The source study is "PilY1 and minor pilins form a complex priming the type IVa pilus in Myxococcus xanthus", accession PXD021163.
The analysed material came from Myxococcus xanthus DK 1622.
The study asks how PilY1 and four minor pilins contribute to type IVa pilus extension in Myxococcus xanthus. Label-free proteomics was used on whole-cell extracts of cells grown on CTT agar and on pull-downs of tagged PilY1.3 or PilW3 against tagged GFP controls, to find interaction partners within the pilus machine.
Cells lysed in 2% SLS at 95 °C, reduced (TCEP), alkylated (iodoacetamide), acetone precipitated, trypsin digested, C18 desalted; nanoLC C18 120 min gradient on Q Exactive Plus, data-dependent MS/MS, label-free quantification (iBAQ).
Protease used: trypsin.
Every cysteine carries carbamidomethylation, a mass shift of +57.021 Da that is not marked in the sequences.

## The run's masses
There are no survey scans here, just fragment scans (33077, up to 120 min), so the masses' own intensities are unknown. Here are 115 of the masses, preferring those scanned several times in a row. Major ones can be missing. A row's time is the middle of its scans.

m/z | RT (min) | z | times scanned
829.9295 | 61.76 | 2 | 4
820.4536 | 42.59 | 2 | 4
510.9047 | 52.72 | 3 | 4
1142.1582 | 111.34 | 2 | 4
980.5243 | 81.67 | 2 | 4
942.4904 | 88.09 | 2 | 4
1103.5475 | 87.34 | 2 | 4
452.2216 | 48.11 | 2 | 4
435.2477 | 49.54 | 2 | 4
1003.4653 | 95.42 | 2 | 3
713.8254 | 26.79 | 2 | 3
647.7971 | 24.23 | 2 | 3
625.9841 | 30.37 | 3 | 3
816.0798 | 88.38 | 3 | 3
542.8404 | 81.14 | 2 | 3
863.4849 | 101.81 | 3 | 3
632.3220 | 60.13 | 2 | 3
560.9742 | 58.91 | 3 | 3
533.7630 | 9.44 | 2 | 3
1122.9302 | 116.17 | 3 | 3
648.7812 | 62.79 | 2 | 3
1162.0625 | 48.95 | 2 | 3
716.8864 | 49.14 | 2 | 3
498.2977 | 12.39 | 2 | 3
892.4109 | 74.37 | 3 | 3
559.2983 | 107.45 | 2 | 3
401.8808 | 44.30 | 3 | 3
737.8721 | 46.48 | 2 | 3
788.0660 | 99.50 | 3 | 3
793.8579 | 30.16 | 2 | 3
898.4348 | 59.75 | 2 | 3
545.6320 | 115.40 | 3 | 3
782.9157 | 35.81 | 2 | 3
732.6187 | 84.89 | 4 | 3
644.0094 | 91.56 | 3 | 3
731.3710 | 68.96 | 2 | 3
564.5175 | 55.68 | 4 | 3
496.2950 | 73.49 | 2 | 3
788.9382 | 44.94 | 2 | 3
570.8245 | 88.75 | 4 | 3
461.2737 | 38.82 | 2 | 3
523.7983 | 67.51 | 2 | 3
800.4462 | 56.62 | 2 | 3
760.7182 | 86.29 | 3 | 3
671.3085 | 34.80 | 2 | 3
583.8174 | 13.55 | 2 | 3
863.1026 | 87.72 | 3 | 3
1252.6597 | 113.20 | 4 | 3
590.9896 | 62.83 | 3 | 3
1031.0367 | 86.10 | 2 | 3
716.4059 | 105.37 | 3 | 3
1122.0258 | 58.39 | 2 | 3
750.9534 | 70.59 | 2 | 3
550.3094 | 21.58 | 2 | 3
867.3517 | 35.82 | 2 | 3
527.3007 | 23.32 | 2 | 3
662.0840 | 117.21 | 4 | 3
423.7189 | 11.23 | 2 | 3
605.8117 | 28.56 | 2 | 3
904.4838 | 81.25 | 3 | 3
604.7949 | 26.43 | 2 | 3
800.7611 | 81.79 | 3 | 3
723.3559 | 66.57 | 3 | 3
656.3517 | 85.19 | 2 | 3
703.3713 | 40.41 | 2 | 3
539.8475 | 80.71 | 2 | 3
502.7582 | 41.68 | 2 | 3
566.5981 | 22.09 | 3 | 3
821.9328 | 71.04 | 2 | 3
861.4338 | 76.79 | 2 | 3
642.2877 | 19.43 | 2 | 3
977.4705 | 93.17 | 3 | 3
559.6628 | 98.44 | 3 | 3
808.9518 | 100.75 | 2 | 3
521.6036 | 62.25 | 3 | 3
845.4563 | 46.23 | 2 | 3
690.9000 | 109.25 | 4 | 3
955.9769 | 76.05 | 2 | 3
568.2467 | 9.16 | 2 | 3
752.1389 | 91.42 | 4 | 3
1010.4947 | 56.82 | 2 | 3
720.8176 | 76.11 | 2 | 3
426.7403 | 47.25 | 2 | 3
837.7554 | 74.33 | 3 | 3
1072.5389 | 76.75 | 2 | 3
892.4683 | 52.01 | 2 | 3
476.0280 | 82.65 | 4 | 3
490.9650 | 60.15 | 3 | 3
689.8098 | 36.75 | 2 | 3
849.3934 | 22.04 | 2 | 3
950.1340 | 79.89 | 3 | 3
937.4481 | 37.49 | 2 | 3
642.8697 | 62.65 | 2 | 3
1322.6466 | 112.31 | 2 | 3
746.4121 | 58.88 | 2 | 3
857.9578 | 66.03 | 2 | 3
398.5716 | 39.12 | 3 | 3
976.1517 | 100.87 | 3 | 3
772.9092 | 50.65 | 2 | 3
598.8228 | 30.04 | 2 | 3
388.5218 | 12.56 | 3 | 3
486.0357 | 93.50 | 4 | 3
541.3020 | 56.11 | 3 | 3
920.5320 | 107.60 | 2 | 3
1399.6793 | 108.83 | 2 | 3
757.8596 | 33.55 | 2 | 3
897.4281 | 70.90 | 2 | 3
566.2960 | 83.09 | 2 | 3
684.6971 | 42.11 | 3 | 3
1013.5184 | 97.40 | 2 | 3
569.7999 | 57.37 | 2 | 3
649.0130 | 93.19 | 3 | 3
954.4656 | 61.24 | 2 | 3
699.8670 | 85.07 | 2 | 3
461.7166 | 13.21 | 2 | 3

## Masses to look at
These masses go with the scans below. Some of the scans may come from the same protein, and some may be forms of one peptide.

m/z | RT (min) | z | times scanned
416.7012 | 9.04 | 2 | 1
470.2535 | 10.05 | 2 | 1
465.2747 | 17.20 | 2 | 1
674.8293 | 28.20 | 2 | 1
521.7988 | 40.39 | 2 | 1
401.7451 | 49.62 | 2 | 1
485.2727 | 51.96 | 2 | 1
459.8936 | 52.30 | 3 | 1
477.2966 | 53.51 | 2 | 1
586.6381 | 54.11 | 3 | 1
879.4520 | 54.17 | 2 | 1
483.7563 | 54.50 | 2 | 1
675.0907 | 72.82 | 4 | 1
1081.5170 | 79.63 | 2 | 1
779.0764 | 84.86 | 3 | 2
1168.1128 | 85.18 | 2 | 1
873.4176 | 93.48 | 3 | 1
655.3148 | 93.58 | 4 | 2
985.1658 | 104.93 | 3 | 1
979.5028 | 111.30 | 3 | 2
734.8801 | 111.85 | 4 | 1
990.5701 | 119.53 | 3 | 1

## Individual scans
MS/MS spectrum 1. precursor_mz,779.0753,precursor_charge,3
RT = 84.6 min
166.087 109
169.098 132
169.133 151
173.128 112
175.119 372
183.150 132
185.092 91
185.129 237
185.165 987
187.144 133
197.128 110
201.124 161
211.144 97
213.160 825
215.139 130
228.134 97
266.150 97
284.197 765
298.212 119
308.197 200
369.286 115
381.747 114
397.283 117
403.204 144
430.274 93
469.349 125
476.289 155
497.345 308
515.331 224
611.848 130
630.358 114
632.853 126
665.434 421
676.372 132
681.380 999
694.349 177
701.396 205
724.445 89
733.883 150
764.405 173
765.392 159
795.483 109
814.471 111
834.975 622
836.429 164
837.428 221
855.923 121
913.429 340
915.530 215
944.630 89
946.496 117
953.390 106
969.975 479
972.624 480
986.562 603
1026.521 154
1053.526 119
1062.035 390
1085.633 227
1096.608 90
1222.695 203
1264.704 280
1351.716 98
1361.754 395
Fragment assignments: {"185.165": "a2", "213.160": "b2", "284.197": "b3", "986.562": "y9", "969.975": "y17^2", "1062.035": "y19^2", "175.119": "y1", "913.429": "y16^2", "185.129": "int IA", "1085.633": "y10", "515.331": "y4", "915.530": "y8", "701.396": "y6", "1222.695": "y11", "1026.521": "y18^2", "733.883": "y13^2", "187.144": "int TL-CO", "676.372": "y12^2", "611.848": "y11^2", "215.139": "int TL", "855.923": "y15^2", "1053.526": "y19-NH3^2", "298.212": "int IAI", "397.283": "b4", "369.286": "a4", "630.358": "y5", "814.471": "y7", "197.128": "int TL-H2O", "228.134": "int QV"}
Sequences that fit:
- VIAIIDEDDEHVATLADQVIR | 99%
Protein: Glutamine--fructose-6-phosphate aminotransferase [isomerizing] (glmS, Q1DCI0)

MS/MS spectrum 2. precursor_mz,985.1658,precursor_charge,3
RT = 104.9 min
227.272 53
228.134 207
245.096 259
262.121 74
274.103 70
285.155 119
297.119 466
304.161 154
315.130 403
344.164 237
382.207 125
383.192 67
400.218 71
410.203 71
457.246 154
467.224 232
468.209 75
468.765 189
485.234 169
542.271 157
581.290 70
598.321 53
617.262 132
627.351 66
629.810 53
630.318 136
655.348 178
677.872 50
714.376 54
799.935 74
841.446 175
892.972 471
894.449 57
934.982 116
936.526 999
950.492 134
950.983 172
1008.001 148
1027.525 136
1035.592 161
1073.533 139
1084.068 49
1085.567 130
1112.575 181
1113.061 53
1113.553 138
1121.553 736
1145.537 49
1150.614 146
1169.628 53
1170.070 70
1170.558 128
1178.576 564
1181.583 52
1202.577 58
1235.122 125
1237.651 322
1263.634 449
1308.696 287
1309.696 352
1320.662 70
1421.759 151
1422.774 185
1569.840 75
Fragment assignments: {"936.526": "y8", "1309.696": "y12 M+1", "1237.651": "y11", "1308.696": "y12", "344.164": "int PM(+15.99)V", "228.134": "int GLG", "468.765": "y8^2", "1422.774": "y13 M+1", "1112.575": "y21^2", "655.348": "y5", "1035.592": "y9", "542.271": "y4", "457.246": "int PM(+15.99)VL", "1421.759": "y13", "1150.614": "y10", "1027.525": "y19^2", "617.262": "b6", "934.982": "y17^2", "274.103": "b3", "383.192": "int DVPA", "627.351": "int PM(+15.99)VLGL", "1084.068": "y20^2"}
Sequences that fit:
- DASPM(+15.99)VLGLGQGQN(+0.98)FLASDVPALLEHTR | 75%
- DASPM(+15.99)VLGLGQGQ(+0.98)NFLASDVPALLEHTR | 5%
The doubt is over which residue is modified.
Protein: Glutamine--fructose-6-phosphate aminotransferase [isomerizing] (glmS, Q1DCI0), if the peptide is right
Likely interfering peptide: EANLGINPMNDGEMIRLPFPPLTEER (3+), giving y2 304.161, b3 315.130, b5 485.234, b6 598.321, y7 841.446, y9 1085.567

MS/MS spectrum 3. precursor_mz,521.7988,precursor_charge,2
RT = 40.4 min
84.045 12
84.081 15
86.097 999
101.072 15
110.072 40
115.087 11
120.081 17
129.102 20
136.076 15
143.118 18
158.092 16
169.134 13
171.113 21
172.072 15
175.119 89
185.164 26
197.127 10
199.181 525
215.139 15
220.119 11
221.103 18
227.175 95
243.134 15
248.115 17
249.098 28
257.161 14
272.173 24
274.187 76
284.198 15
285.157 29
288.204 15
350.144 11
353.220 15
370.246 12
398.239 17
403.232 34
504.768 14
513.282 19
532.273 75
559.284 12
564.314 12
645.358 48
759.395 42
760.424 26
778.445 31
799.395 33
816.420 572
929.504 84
Fragment assignments: {"86.097": "immonium L/I", "816.420": "y7", "199.181": "a2", "227.175": "b2", "175.119": "y1", "929.504": "y8", "274.187": "y2", "532.273": "y4", "645.358": "y5", "759.395": "y6", "403.232": "y3", "799.395": "y7-NH3", "285.157": "int IGN", "171.113": "int IG", "513.282": "p-NH3^2", "143.118": "int IG-CO", "398.239": "b4", "158.092": "y1-NH3", "284.198": "b3", "172.072": "int GN", "243.134": "int IE", "215.139": "int IE-CO", "257.161": "y2-NH3", "370.246": "a4", "84.045": "immonium E-H2O"}
Sequences that fit:
- IIGNIEEVR | 99%
Protein: Glutamine--fructose-6-phosphate aminotransferase [isomerizing] (glmS, Q1DCI0)

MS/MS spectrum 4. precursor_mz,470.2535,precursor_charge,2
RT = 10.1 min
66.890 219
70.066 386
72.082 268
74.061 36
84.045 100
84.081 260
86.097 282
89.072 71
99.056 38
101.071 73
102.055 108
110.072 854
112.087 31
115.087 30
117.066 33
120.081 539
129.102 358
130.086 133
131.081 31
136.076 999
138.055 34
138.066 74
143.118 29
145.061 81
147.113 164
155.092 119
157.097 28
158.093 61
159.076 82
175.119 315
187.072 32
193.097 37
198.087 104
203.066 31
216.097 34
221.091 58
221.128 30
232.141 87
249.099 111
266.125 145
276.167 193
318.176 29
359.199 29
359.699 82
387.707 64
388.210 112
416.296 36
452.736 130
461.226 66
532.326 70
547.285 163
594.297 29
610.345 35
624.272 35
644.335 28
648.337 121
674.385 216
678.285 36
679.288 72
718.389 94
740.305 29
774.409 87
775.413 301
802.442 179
Fragment assignments: {"110.072": "immonium H", "175.119": "y1", "86.097": "immonium L/I", "72.082": "immonium V", "674.385": "y6", "276.167": "y2", "802.442": "y7", "266.125": "b2", "249.099": "b2-NH3", "102.055": "immonium E", "84.045": "immonium E-H2O", "101.071": "immonium Q", "158.093": "y1-NH3", "74.061": "immonium T", "112.087": "immonium R-NH3"}
Sequences that fit:
- HQGVLETR | 60%
Protein: Molybdopterin molybdenumtransferase (moeA, Q1CVQ4), if the peptide is right

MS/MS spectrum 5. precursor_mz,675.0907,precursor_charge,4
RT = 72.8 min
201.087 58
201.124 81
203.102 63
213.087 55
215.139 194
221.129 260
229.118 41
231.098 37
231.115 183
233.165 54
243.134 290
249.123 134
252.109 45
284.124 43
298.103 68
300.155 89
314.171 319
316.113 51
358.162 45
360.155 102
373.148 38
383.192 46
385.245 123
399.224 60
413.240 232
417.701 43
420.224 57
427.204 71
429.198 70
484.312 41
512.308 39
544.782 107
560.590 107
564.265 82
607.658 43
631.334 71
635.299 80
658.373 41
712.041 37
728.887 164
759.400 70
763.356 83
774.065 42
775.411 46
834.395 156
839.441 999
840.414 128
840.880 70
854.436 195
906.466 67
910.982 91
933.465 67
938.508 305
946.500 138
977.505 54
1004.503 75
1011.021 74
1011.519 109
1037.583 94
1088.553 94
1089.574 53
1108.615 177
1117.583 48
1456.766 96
Fragment assignments: {"221.129": "a2", "854.436": "y16^2", "231.115": "b2-H2O", "728.887": "y13^2", "834.395": "y7", "946.500": "y18^2", "249.123": "b2", "1011.519": "y19^2 M+1", "360.155": "b3-H2O", "1456.766": "y13", "910.982": "y17^2", "300.155": "int ADL", "763.356": "y6", "564.265": "y4", "635.299": "y5", "1004.503": "y9", "1011.021": "y19^2", "631.334": "y18^3", "427.204": "y3", "429.198": "int EADL", "298.103": "int EAD-H2O", "933.465": "y8", "316.113": "int EAD", "1117.583": "y10", "252.109": "int GGH", "358.162": "int DLE", "417.701": "y7^2", "607.658": "y17^3", "774.065": "y22^3", "712.041": "y20^3"}
Sequences that fit:
- FTEADLEALGGHPELLAVAQAHHDR | 99%
Protein: arsenite-transporting ATPase (MXAN_5817, Q1D069)
Likely interfering peptide: LEAVVPYLGYAR (2+), giving b2 243.134, b3 314.171, b4 413.240, b5 512.308, y7 839.441, y8 938.508, y9 1037.583, y10 1108.615

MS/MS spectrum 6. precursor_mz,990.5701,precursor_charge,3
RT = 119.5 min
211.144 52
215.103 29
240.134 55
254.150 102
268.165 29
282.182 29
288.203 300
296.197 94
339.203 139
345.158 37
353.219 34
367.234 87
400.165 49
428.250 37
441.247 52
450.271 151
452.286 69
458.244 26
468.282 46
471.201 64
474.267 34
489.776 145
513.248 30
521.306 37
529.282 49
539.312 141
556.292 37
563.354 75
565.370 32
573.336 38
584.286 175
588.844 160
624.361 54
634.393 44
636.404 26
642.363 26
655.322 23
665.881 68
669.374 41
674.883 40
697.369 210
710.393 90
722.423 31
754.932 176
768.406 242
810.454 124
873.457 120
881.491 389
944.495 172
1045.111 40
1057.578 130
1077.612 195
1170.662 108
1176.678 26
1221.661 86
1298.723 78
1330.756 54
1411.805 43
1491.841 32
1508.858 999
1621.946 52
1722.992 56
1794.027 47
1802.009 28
Fragment assignments: {"1508.858": "y13", "881.491": "b9", "288.203": "y2", "697.369": "b7", "1077.612": "b11", "754.932": "y13^2", "584.286": "b6", "944.495": "y8", "339.203": "int PLQ", "1057.578": "y9", "810.454": "b8", "873.457": "y7", "1170.662": "y10", "296.197": "int PVV", "710.393": "y6", "367.234": "int APVV", "1298.723": "y11", "452.286": "int IPLQ", "471.201": "int PAACA", "1722.992": "y15", "240.134": "int PAA", "1330.756": "b14-H2O", "211.144": "b2", "1621.946": "y14", "400.165": "int PAAC", "1794.027": "y16", "468.282": "int PVVAT", "1411.805": "y12", "669.374": "a7", "1045.111": "y19^2", "573.336": "y5", "345.158": "int CAL", "556.292": "a6", "474.267": "y4", "353.219": "b4", "565.370": "int PLQLL", "1491.841": "y13-NH3", "513.248": "b5", "268.165": "int APV", "282.182": "b3", "636.404": "int PLQLLA", "458.244": "int CALL", "1176.678": "b12"}
Sequences that fit:
- IPAACALLAPVVATIPLQLLAYHVADLR | 65%
- PIAACALLAPVVATIPLQLLAYHVADLR | 35%
Two adjacent residues could be the other way round.
Protein: Glutamine--fructose-6-phosphate aminotransferase [isomerizing] (glmS, Q1DCI0), if the peptide is right

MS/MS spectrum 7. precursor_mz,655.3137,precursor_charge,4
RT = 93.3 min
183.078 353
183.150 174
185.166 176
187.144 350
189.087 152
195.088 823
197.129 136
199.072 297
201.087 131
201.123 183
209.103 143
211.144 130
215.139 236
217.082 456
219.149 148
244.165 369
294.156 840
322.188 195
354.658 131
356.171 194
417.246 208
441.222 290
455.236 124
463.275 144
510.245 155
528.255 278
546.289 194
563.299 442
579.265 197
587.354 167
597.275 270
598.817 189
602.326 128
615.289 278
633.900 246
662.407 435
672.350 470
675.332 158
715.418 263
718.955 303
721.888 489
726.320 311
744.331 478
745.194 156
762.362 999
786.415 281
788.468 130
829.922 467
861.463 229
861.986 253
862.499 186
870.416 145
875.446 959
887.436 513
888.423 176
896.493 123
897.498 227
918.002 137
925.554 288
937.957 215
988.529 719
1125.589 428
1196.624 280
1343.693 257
Fragment assignments: {"762.362": "y6", "875.446": "y7", "294.156": "b3", "195.088": "b2", "988.529": "y8", "887.436": "y15^2", "721.888": "y12^2", "744.331": "b7", "672.350": "y11^2", "829.922": "y14^2", "217.082": "int SE", "563.299": "y9^2", "1125.589": "y9", "726.320": "b7-H2O", "199.072": "int SE-H2O", "441.222": "b4", "786.415": "y13^2", "1196.624": "y10", "528.255": "b5", "615.289": "b6", "597.275": "b6-H2O", "1343.693": "y11", "937.957": "y16^2", "417.246": "y3", "322.188": "int AHL", "356.171": "int FAH", "546.289": "y4", "598.817": "y10^2", "201.123": "int IS", "675.332": "y5", "510.245": "b5-H2O", "189.087": "int SE-CO", "209.103": "int AH", "455.236": "int VFAH"}
Sequences that fit:
- GHVFSSETDSEVFAHLISEELER | 99%
Protein: Glutamine--fructose-6-phosphate aminotransferase [isomerizing] (glmS, Q1DCI0)

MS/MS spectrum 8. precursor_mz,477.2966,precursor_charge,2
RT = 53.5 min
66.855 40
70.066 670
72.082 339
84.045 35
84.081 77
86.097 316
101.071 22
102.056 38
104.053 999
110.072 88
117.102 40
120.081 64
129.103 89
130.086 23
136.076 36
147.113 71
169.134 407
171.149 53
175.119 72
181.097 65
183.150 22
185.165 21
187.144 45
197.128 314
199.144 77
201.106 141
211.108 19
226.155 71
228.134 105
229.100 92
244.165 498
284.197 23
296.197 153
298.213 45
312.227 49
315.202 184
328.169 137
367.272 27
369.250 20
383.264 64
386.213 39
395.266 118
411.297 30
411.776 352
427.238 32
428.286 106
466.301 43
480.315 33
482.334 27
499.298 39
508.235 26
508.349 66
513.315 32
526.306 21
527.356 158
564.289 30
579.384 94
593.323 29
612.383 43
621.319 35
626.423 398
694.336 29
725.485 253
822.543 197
Fragment assignments: {"104.053": "immonium M", "70.066": "immonium P", "244.165": "y2", "169.134": "int PV-CO", "626.423": "y6", "411.776": "y8^2", "72.082": "immonium V", "86.097": "immonium L/I", "197.128": "int PV", "725.485": "y7", "822.543": "y8", "315.202": "y3", "527.356": "y5", "296.197": "int PVV", "201.106": "a2", "328.169": "b3", "395.266": "int PVVV", "428.286": "y4", "579.384": "int PVVVIA", "229.100": "b2", "129.103": "y1-H2O", "84.081": "immonium K-NH3", "199.144": "int VV", "226.155": "y2-H2O", "147.113": "y1", "508.349": "int PVVVI", "383.264": "int VVIA", "171.149": "int VV-CO", "312.227": "int VVI", "298.213": "int VVV", "427.238": "b4", "411.297": "int VVVI", "284.197": "int VIA", "130.086": "y1-NH3", "526.306": "b5"}
Sequences that fit:
- MPVVVIAPK | 99%
Protein: Glutamine--fructose-6-phosphate aminotransferase [isomerizing] (glmS, Q1DCI0)

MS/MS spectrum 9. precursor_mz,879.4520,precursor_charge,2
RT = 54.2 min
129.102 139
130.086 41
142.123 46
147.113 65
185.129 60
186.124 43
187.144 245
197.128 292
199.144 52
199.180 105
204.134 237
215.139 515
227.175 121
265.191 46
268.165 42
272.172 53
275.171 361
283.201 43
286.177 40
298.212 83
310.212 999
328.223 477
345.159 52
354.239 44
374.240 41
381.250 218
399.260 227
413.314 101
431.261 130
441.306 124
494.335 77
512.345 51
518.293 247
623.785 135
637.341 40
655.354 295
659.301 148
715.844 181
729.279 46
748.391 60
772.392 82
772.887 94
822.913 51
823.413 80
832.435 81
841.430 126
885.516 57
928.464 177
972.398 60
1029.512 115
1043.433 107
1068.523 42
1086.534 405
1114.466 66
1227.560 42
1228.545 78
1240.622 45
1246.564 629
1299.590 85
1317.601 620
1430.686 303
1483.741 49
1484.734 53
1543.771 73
Fragment assignments: {"310.212": "b3-H2O", "1246.564": "y12", "1317.601": "y13", "215.139": "b2", "328.223": "b3", "1086.534": "y11", "275.171": "y3", "1430.686": "y14", "655.354": "y7", "197.128": "b2-H2O", "518.293": "y6", "187.144": "a2", "204.134": "y2", "399.260": "int TILA", "715.844": "y14^2", "928.464": "y9", "659.301": "y13^2", "129.102": "y1-H2O", "623.785": "y12^2", "431.261": "y5", "841.430": "y8", "441.306": "b4", "227.175": "int IL", "1029.512": "y10", "199.180": "int IL-CO", "413.314": "a4", "772.887": "y15^2 M+1", "1299.590": "y13-H2O", "298.212": "int ILA", "772.392": "y15^2", "823.413": "y8-H2O", "1228.545": "y12-H2O", "494.335": "b5-H2O", "1543.771": "y15", "147.113": "y1", "185.129": "int LA", "1484.734": "b14 M+1", "345.159": "int LAC", "512.345": "b5", "822.913": "y16^2", "1483.741": "b14", "1240.622": "b11", "186.124": "y2-H2O", "1068.523": "y11-H2O", "374.240": "y4", "130.086": "y1-NH3", "637.341": "y7-H2O"}
Sequences that fit:
- ITILACGTSWHSGVAGK | 99%
Protein: Glutamine--fructose-6-phosphate aminotransferase [isomerizing] (glmS, Q1DCI0)

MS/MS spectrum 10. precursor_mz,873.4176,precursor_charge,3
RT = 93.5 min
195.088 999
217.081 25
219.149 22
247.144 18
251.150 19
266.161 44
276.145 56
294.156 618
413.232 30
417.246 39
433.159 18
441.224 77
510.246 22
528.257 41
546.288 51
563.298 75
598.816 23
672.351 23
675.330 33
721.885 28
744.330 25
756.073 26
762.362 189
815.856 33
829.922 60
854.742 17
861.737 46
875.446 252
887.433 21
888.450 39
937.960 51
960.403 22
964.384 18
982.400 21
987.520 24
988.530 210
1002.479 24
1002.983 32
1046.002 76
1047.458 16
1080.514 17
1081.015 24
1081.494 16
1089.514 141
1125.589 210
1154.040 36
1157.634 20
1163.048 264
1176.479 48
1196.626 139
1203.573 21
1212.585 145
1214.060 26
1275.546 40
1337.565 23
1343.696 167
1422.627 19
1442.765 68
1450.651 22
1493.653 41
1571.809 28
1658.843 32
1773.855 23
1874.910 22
Same neutral mass as scan 7, in a different charge state and at about the same time. The peaks in common include scan 7's y10, y10^2, y11, y11^2, y12^2, y14^2, y15^2 and y16^2.
Fragment assignments: {"195.088": "b2", "294.156": "b3", "1163.048": "y20^2", "875.446": "y7", "1125.589": "y9", "988.530": "y8", "762.362": "y6", "1343.696": "y11", "1212.585": "y21^2", "1089.514": "y19^2", "1196.626": "y10", "441.224": "b4", "1046.002": "y18^2", "563.298": "y9^2", "1442.765": "y12", "829.922": "y14^2", "276.145": "b3-H2O", "937.960": "y16^2", "546.288": "y4", "1176.479": "b11", "266.161": "a3", "528.257": "b5", "1493.653": "b14", "1275.546": "b12", "417.246": "y3", "1154.040": "y20-H2O^2", "675.330": "y5", "815.856": "b15^2", "1658.843": "y14", "1002.983": "y17^2 M+1", "413.232": "a4", "1571.809": "y13", "721.885": "y12^2", "744.330": "b7", "217.081": "int SE", "1081.015": "y19-H2O^2 M+1", "1002.479": "y17^2", "598.816": "y10^2", "672.351": "y11^2", "1773.855": "y15", "960.403": "b9", "1874.910": "y16", "510.246": "b5-H2O", "219.149": "int VF-CO", "1203.573": "y21-H2O^2", "887.433": "y15^2", "251.150": "int HL", "1422.627": "b13", "247.144": "int VF", "433.159": "int SETD", "1080.514": "y19-H2O^2"}
Sequences that fit:
- GHVFSSETDSEVFAHLISEELER | 99%
Protein: Glutamine--fructose-6-phosphate aminotransferase [isomerizing] (glmS, Q1DCI0)

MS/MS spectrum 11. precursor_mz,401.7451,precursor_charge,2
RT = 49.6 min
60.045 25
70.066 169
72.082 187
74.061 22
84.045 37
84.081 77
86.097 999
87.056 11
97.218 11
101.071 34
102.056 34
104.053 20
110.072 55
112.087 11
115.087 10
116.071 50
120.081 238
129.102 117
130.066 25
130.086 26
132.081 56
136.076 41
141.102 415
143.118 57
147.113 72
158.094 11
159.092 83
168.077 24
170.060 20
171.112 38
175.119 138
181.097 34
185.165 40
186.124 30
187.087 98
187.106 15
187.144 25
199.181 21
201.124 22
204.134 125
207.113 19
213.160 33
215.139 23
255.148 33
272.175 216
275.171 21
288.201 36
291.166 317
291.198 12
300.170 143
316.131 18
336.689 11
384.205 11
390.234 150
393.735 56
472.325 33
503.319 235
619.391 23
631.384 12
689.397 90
Fragment assignments: {"86.097": "immonium L/I", "291.166": "y3", "503.319": "y5", "272.175": "a2", "72.082": "immonium V", "390.234": "y4", "300.170": "b2", "204.134": "y2", "129.102": "y1-H2O", "689.397": "y6", "159.092": "immonium W", "84.081": "immonium K-NH3", "147.113": "y1", "185.165": "int IV-CO", "213.160": "int IV", "186.124": "y2-H2O", "130.086": "y1-NH3", "60.045": "immonium S", "187.106": "y2-NH3", "336.689": "y6-NH3^2"}
Sequences that fit:
- LWIVSGK | 99%
Protein: arsenite-transporting ATPase (MXAN_5817, Q1D069)

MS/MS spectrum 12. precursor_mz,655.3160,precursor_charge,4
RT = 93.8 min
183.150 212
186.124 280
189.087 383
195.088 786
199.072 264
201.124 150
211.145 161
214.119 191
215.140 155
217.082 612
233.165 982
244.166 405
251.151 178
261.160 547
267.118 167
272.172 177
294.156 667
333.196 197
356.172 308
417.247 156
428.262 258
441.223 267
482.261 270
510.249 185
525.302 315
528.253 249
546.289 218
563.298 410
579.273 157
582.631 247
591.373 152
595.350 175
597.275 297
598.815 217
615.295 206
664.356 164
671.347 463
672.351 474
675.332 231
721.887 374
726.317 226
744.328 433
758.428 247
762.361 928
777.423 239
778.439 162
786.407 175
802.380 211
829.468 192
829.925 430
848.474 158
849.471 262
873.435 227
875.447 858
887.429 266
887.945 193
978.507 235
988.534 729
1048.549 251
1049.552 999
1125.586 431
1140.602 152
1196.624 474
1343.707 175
Same neutral mass as scan 10, at another charge and at about the same time. Recurring here: scan 10's y9^2, y10, y10^2, y11, y11^2, y12^2, y14^2 and y15^2.
Fragment assignments: {"762.361": "y6", "875.447": "y7", "195.088": "b2", "988.534": "y8", "294.156": "b3", "217.082": "int SE", "672.351": "y11^2", "1196.624": "y10", "744.328": "b7", "1125.586": "y9", "829.925": "y14^2", "563.298": "y9^2", "189.087": "int SE-CO", "721.887": "y12^2", "356.172": "int FAH", "597.275": "b6-H2O", "441.223": "b4", "887.429": "y15^2", "199.072": "int SE-H2O", "528.253": "b5", "675.332": "y5", "726.317": "b7-H2O", "546.289": "y4", "598.815": "y10^2", "615.295": "b6", "510.249": "b5-H2O", "251.151": "int HL", "786.407": "y13^2", "1343.707": "y11", "417.247": "y3", "201.124": "int IS"}
Sequences that fit:
- GHVFSSETDSEVFAHLISEELER | 99%
Protein: Glutamine--fructose-6-phosphate aminotransferase [isomerizing] (glmS, Q1DCI0)

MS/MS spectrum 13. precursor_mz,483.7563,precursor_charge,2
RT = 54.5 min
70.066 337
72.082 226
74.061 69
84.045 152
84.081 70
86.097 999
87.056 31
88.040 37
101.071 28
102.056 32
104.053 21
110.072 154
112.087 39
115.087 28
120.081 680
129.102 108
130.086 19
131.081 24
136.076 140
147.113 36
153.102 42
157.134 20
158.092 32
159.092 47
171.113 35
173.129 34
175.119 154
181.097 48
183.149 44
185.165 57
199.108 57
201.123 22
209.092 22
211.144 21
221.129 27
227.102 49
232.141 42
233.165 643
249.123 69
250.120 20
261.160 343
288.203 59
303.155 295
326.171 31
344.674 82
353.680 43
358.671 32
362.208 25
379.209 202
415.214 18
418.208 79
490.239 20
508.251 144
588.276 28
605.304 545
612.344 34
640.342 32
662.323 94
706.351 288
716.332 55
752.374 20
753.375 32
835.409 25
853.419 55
Fragment assignments: {"86.097": "immonium L/I", "120.081": "immonium F", "233.165": "a2", "605.304": "y5", "261.160": "b2", "70.066": "immonium P", "303.155": "y5^2", "706.351": "y6", "379.209": "y3", "175.119": "y1", "84.045": "immonium E-H2O", "508.251": "y4", "344.674": "y6-H2O^2", "418.208": "y7-H2O^2", "74.061": "immonium T", "249.123": "int FT", "199.108": "int TP", "853.419": "y7", "227.102": "int PE", "181.097": "int TP-H2O", "353.680": "y6^2", "232.141": "y2", "112.087": "immonium R-NH3", "171.113": "int TP-CO", "102.056": "immonium E", "158.092": "y1-NH3", "588.276": "y5-NH3", "221.129": "int FT-CO", "362.208": "b3", "835.409": "y7-H2O", "209.092": "int PE-H2O", "490.239": "y4-H2O"}
Sequences that fit:
- LFTPEFGR | 99%
Protein: arsenite-transporting ATPase (MXAN_5817, Q1D069)

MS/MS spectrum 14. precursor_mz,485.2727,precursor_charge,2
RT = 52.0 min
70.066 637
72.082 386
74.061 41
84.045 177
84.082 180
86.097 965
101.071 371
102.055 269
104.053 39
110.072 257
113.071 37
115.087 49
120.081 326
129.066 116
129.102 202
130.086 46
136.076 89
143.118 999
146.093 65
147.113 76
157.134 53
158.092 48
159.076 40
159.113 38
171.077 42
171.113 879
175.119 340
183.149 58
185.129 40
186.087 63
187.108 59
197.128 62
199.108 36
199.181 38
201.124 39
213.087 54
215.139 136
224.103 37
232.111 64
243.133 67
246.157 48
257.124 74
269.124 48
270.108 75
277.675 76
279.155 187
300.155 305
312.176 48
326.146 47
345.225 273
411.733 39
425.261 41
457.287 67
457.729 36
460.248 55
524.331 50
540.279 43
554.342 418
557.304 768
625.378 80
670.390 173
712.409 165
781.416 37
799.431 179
Fragment assignments: {"143.118": "a2", "86.097": "immonium L/I", "171.113": "b2", "557.304": "y5", "70.066": "immonium P", "72.082": "immonium V", "175.119": "y1", "300.155": "b3", "345.225": "y3", "102.055": "immonium E", "279.155": "y5^2", "799.431": "y7", "84.045": "immonium E-H2O", "670.390": "y6", "215.139": "int LE-CO", "243.133": "int LE", "460.248": "y4", "213.087": "int PD", "158.092": "y1-NH3", "540.279": "y5-NH3", "781.416": "y7-H2O"}
Sequences that fit:
- GLELPDAVR | 99%
Protein: Glutamine--fructose-6-phosphate aminotransferase [isomerizing] (glmS, Q1DCI0)

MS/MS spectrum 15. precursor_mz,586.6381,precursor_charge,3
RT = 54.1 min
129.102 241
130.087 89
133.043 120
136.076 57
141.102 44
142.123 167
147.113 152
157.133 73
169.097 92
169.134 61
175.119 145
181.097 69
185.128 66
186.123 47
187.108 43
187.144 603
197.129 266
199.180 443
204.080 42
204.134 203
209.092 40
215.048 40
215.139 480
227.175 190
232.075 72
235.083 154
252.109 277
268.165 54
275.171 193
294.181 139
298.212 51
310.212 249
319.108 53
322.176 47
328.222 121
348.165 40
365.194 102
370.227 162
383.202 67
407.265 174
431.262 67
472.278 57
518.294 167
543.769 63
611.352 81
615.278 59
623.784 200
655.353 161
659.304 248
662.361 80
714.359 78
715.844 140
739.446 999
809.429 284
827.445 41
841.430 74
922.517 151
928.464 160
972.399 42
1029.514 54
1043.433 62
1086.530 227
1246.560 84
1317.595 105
Same neutral mass as scan 9, in a different charge state and at about the same time. The peaks in common include scan 9's y9, y10, y11, y12, y12^2, y13, y13^2 and y14^2.
Fragment assignments: {"187.144": "a2", "215.139": "b2", "199.180": "int IL-CO", "197.129": "b2-H2O", "310.212": "b3-H2O", "659.304": "y13^2", "129.102": "y1-H2O", "1086.530": "y11", "204.134": "y2", "623.784": "y12^2", "275.171": "y3", "227.175": "int IL", "518.294": "y6", "655.353": "y7", "928.464": "y9", "147.113": "y1", "715.844": "y14^2", "328.222": "b3", "133.043": "immonium C(cam)", "1317.595": "y13", "130.087": "y1-NH3", "1246.560": "y12", "841.430": "y8", "157.133": "int LA-CO", "232.075": "int AC", "431.262": "y5", "185.128": "int LA", "543.769": "y11^2", "615.278": "y12-NH3^2", "1029.514": "y10", "319.108": "int CGT", "298.212": "int ILA", "186.123": "y2-H2O", "187.108": "y2-NH3", "204.080": "int AC-CO"}
Sequences that fit:
- ITILACGTSWHSGVAGK | 99%
Protein: Glutamine--fructose-6-phosphate aminotransferase [isomerizing] (glmS, Q1DCI0)

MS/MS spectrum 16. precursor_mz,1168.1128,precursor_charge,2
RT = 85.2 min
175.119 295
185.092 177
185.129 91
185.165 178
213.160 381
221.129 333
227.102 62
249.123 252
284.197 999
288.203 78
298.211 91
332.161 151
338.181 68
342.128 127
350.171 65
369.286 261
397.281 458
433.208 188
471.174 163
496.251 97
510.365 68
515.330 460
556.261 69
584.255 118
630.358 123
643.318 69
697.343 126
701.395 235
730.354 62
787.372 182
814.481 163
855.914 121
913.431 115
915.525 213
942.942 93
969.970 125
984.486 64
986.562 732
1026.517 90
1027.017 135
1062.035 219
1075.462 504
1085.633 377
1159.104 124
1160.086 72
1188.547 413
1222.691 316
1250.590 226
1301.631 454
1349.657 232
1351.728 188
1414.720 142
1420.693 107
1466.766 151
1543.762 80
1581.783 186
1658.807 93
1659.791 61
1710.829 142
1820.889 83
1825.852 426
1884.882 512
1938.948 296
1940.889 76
The same neutral mass as scan 1, at another charge. The peaks in common include scan 1's y9, y10, y11, y15^2, y16^2, y17^2, y18^2 and y19^2.
Fragment assignments: {"284.197": "b3", "986.562": "y9", "515.330": "y4", "397.281": "b4", "1825.852": "y16", "213.160": "b2", "1085.633": "y10", "1222.691": "y11", "1938.948": "y17", "175.119": "y1", "369.286": "a4", "701.395": "y6", "1349.657": "b12", "1250.590": "b11", "1062.035": "y19^2", "915.525": "y8", "1351.728": "y12", "1581.783": "y14", "185.165": "a2", "814.481": "y7", "1466.766": "y13", "1710.829": "y15", "1027.017": "y18^2 M+1", "969.970": "y17^2", "1159.104": "p-H2O^2", "630.358": "y5", "855.914": "y15^2", "913.431": "y16^2", "1420.693": "b13", "185.129": "int IA", "298.211": "int IAI", "1026.517": "y18^2", "1820.889": "b17", "288.203": "y2", "510.365": "b5", "984.486": "b9"}
Sequences that fit:
- VIAIIDEDDEHVATLADQVIR | 99%
Protein: Glutamine--fructose-6-phosphate aminotransferase [isomerizing] (glmS, Q1DCI0)
Likely interfering peptide: TFTTPEDEILLCQGSFSAYR (2+), giving b2 249.123, y2 338.181, b3 350.171, y4 496.251, y5 643.318, y6 730.354, y7 787.372, y9 1075.462, y10 1188.547, y11 1301.631, y12 1414.720, y13 1543.762, y16 1884.882

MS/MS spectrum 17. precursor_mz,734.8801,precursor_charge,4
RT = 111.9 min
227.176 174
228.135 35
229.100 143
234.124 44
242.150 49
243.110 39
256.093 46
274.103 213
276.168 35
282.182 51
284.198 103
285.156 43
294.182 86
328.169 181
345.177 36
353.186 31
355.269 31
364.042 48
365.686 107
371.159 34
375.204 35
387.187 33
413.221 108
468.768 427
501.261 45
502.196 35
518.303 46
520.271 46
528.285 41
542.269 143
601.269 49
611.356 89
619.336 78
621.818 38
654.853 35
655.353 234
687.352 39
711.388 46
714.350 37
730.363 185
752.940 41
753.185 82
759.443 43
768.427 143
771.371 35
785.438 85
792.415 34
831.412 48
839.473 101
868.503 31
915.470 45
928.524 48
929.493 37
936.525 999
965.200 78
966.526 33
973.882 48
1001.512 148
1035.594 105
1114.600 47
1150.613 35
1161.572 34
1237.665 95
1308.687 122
Fragment assignments: {"936.525": "y8", "468.768": "y8^2", "655.353": "y5", "274.103": "b3", "730.363": "p-H2O^4", "328.169": "int PMV", "227.176": "int LL", "229.100": "int PM", "768.427": "y6", "542.269": "y4", "1308.687": "y12", "413.221": "y3", "1035.594": "y9", "284.198": "int LGL", "839.473": "y7", "1237.665": "y11", "611.356": "int PMVLGL", "619.336": "y11^2", "282.182": "int PAL", "601.269": "b6", "711.388": "y13^2", "518.303": "y9^2", "256.093": "b3-H2O", "243.110": "int QN", "714.350": "b7", "276.168": "y2", "502.196": "b5", "375.204": "int NFL", "228.135": "int GLG", "1150.613": "y10", "771.371": "b8", "654.853": "y12^2", "371.159": "b4", "387.187": "int LASD"}
Sequences that fit:
- DASPMVLGLGQGQNFLASDVPALLEHTR | 99%
Protein: Glutamine--fructose-6-phosphate aminotransferase [isomerizing] (glmS, Q1DCI0)

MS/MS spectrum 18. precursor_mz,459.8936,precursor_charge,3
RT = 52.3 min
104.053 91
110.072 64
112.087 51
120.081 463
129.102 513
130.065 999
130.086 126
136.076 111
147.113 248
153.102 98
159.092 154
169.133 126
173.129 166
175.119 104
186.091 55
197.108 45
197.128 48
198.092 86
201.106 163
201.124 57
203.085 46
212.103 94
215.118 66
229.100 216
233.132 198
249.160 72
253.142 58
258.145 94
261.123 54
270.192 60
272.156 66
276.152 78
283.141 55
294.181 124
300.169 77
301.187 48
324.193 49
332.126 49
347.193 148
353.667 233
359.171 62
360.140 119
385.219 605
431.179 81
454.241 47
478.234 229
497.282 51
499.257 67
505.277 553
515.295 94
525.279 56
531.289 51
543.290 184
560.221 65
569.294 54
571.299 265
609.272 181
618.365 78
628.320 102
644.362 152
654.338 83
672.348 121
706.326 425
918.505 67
Fragment assignments: {"385.219": "b3", "129.102": "y1-H2O", "706.326": "y6", "571.299": "b4", "147.113": "y1", "353.667": "y6^2", "478.234": "y4", "609.272": "y5", "159.092": "immonium W", "347.193": "y3", "130.086": "y1-NH3", "672.348": "b5", "360.140": "int PMM", "258.145": "y2-H2O", "104.053": "immonium M", "654.338": "b5-H2O", "431.179": "int PMMA", "276.152": "y2", "560.221": "int PMMAE", "270.192": "b2", "112.087": "immonium R-NH3", "332.126": "int MAE"}
Sequences that fit:
- RIDWTPMMAEK | 99%
Protein: Glutamine--fructose-6-phosphate aminotransferase [isomerizing] (glmS, Q1DCI0)

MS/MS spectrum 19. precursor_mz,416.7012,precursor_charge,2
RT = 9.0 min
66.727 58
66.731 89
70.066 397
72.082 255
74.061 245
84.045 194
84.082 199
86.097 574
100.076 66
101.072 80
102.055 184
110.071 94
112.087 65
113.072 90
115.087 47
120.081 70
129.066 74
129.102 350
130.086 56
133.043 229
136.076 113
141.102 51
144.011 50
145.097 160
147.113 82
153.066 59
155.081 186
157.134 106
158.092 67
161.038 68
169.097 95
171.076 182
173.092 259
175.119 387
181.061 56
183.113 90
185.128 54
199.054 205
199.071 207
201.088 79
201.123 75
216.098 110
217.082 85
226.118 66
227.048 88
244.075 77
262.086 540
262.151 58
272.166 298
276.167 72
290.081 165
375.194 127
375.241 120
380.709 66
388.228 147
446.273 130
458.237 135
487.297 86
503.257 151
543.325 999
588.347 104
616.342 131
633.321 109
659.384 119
Fragment assignments: {"543.325": "y5", "262.086": "a2", "70.066": "immonium P", "175.119": "y1", "272.166": "y5^2", "72.082": "immonium V", "74.061": "immonium T", "133.043": "a1", "84.045": "immonium E-H2O", "102.055": "immonium E", "290.081": "b2", "446.273": "y4", "276.167": "y2", "158.092": "y1-NH3", "112.087": "immonium R-NH3"}
Sequences that fit:
- CEPAVTR | 99%
Protein: Glutamine--fructose-6-phosphate aminotransferase [isomerizing] (glmS, Q1DCI0)

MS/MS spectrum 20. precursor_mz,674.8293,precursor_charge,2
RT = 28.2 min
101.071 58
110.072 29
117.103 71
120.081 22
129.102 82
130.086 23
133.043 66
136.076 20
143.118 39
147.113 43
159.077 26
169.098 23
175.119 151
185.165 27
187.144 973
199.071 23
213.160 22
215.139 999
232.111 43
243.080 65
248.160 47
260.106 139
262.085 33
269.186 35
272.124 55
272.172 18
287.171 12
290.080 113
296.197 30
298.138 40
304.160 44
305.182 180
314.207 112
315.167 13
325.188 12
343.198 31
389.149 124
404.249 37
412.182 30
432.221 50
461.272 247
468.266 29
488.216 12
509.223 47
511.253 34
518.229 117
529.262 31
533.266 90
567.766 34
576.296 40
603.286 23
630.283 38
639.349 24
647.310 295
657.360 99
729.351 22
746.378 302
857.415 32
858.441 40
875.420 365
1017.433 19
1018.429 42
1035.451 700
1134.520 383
Fragment assignments: {"215.139": "b2", "187.144": "a2", "1035.451": "y8", "1134.520": "y9", "875.420": "y7", "746.378": "y6", "647.310": "y5", "175.119": "y1", "260.106": "int VC", "389.149": "int VCE", "518.229": "y8^2", "290.080": "int CE", "314.207": "b3", "533.266": "y4", "133.043": "immonium C(cam)", "101.071": "immonium Q", "432.221": "y3", "509.223": "y8-H2O^2", "304.160": "y2", "232.111": "int VC-CO", "1018.429": "y8-NH3", "630.283": "y5-NH3", "567.766": "y9^2", "262.085": "int CE-CO", "857.415": "y7-H2O", "296.197": "b3-H2O", "185.165": "int LV-CO", "603.286": "b5", "729.351": "y6-NH3", "213.160": "int LV", "1017.433": "y8-H2O", "315.167": "int VNT", "488.216": "int VCEV"}
Sequences that fit:
- TLVCEVNTQER | 99%
Protein: arsenite-transporting ATPase (MXAN_5817, Q1D069)

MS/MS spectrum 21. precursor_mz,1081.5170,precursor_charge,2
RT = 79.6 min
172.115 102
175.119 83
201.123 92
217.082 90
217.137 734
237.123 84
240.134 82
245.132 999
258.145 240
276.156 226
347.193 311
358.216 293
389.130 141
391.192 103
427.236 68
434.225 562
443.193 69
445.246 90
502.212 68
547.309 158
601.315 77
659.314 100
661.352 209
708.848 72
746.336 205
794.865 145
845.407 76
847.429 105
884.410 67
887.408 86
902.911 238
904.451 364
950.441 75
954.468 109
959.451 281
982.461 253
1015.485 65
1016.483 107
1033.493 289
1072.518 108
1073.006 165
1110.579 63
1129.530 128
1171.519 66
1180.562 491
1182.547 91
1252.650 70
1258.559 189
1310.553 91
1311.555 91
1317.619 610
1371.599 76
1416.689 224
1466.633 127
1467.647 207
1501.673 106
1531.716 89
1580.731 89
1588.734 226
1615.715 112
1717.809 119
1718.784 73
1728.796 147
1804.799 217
Fragment assignments: {"245.132": "b2", "217.137": "a2", "1317.619": "y11", "434.225": "y4", "1180.562": "y10", "904.451": "y8", "347.193": "y3", "358.216": "b3", "1033.493": "y9", "959.451": "y17^2", "982.461": "b9", "258.145": "y2-H2O", "902.911": "y16^2", "1588.734": "y14", "276.156": "y2", "1416.689": "y12", "1804.799": "y16", "661.352": "y6", "746.336": "b7", "1073.006": "p-NH3^2", "547.309": "y5", "1728.796": "b15", "794.865": "y14^2", "389.130": "int SEGD", "1129.530": "b10", "1615.715": "b14", "954.468": "a9", "1072.518": "p-H2O^2", "1501.673": "b13", "847.429": "y7", "659.314": "y11^2", "201.123": "int LS", "217.082": "int SE", "445.246": "b4", "1531.716": "y13", "845.407": "b8", "950.441": "y17-H2O^2", "708.848": "y12^2", "427.236": "b4-H2O", "1015.485": "y9-H2O"}
Sequences that fit:
- MLLSEGDVHFEGWNLSAEK | 99%
Protein: Glutamine--fructose-6-phosphate aminotransferase [isomerizing] (glmS, Q1DCI0)
Likely interfering peptide: TYTDTIGVEYMHMLDSER (2+), giving y1 175.119, y3 391.192, y7 887.408, y10 1310.553, y12 1466.633

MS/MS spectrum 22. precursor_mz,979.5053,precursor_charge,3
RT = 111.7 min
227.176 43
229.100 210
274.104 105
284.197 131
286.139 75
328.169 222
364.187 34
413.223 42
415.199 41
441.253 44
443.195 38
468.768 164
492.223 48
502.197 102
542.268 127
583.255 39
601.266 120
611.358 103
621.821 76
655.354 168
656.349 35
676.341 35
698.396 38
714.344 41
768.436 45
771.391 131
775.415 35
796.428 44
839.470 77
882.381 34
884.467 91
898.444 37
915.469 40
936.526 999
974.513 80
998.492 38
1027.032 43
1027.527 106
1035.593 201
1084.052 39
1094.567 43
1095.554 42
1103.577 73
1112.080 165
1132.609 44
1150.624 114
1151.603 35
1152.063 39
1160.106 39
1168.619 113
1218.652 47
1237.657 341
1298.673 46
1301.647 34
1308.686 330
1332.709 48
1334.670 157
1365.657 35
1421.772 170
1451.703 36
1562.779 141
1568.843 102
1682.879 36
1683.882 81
The same neutral mass as scan 17, in a different charge state and at about the same time. Recurring here: that scan's y6, y7, y8, y8^2, y9, y10, y11 and y12.
Fragment assignments: {"936.526": "y8", "1237.657": "y11", "1308.686": "y12", "328.169": "int PMV", "229.100": "int PM", "1035.593": "y9", "1421.772": "y13", "655.354": "y5", "1112.080": "y21^2", "468.768": "y8^2", "284.197": "int LGL", "542.268": "y4", "601.266": "b6", "1150.624": "y10", "1168.619": "y22^2", "274.104": "b3", "611.358": "int PMVLGL", "1568.843": "y14", "502.197": "b5", "839.470": "y7", "1103.577": "y21-NH3^2", "768.436": "y6", "441.253": "int PMVL", "1132.609": "y10-H2O", "227.176": "int LL", "1027.032": "y19^2", "413.223": "y3", "714.344": "b7", "415.199": "int SPMV", "1160.106": "y22-NH3^2", "583.255": "b6-H2O", "1682.879": "y15"}
Sequences that fit:
- DASPMVLGLGQGQNFLASDVPALLEHTR | 99%
Protein: Glutamine--fructose-6-phosphate aminotransferase [isomerizing] (glmS, Q1DCI0)

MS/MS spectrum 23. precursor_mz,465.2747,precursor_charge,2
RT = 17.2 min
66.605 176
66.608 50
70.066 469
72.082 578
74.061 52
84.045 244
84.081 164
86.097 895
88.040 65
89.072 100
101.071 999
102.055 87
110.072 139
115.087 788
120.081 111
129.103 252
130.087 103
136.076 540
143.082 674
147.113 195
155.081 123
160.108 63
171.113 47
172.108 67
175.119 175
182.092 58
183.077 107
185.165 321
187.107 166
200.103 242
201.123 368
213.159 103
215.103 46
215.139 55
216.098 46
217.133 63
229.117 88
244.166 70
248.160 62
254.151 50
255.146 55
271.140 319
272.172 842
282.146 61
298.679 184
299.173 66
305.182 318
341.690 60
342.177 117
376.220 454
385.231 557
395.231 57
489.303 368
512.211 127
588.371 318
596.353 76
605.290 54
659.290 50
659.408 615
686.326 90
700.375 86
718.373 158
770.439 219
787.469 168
Fragment assignments: {"101.071": "immonium Q", "86.097": "immonium L/I", "115.087": "a2", "143.082": "b2", "659.408": "y7", "72.082": "immonium V", "385.231": "y8-H2O^2", "376.220": "y4", "489.303": "y5", "185.165": "int VL-CO", "271.140": "b3", "305.182": "y3", "588.371": "y6", "129.103": "y1-H2O", "84.045": "immonium Q-NH3", "200.103": "int AQ", "770.439": "y8-NH3", "147.113": "y1", "787.469": "y8", "84.081": "immonium K-NH3", "342.177": "b4", "213.159": "int VL", "130.087": "y1-NH3", "172.108": "int AQ-CO", "299.173": "int QAV", "248.160": "y2", "74.061": "immonium T", "171.113": "int AV"}
Sequences that fit:
- AAQAVLAGTK | 99%
Protein: arsenite-transporting ATPase (MXAN_5817, Q1D069)

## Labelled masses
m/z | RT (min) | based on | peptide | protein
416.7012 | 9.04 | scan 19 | CEPAVTR | glmS
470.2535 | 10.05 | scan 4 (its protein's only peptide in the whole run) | HQGVLETR (uncertain) | moeA, if the peptide is right (rests on one peptide)
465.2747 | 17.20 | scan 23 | AAQAVLAGTK | arsenite-transporting ATPase (Q1D069)
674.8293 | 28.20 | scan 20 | TLVCEVNTQER | arsenite-transporting ATPase (Q1D069)
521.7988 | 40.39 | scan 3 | IIGNIEEVR | glmS
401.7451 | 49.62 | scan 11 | LWIVSGK | arsenite-transporting ATPase (Q1D069)
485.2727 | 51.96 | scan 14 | GLELPDAVR | glmS
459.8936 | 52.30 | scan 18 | RIDWTPMMAEK | glmS
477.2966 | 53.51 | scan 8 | MPVVVIAPK | glmS
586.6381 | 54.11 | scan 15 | ITILACGTSWHSGVAGK | glmS
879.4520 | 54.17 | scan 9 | ITILACGTSWHSGVAGK | glmS
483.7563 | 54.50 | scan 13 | LFTPEFGR | arsenite-transporting ATPase (Q1D069)
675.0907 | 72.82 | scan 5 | FTEADLEALGGHPELLAVAQAHHDR | arsenite-transporting ATPase (Q1D069)
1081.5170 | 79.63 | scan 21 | MLLSEGDVHFEGWNLSAEK | glmS
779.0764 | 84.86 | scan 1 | VIAIIDEDDEHVATLADQVIR | glmS
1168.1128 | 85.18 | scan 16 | VIAIIDEDDEHVATLADQVIR | glmS
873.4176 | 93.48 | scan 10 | GHVFSSETDSEVFAHLISEELER | glmS
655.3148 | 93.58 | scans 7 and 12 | GHVFSSETDSEVFAHLISEELER | glmS
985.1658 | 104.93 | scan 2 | DASPM(+15.99)VLGLGQGQN(+0.98)FLASDVPALLEHTR (uncertain) | glmS, if the peptide is right
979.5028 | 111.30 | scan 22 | DASPMVLGLGQGQNFLASDVPALLEHTR | glmS
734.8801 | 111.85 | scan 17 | DASPMVLGLGQGQNFLASDVPALLEHTR | glmS
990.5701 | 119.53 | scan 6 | IPAACALLAPVVATIPLQLLAYHVADLR (uncertain) | glmS, if the peptide is right

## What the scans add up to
- Scans 1, 3, 7, 8, 9, 10, 12, 14, 15, 16, 17, 18, 19, 21 and 22: 10 peptides of Glutamine--fructose-6-phosphate aminotransferase [isomerizing] (glmS, Q1DCI0). These scans cover residues 115-146, 174-201, 235-245, 271-289, 296-312, 451-457, 515-523, 532-540 and 546-566 of its 611 residues. Scans 2 and 6 may belong here too.
- Scans 5, 11, 13, 20 and 23: 5 peptides of arsenite-transporting ATPase (MXAN_5817, Q1D069). These scans cover residues 24-30, 53-63, 245-279 and 294-301 of its 319 residues.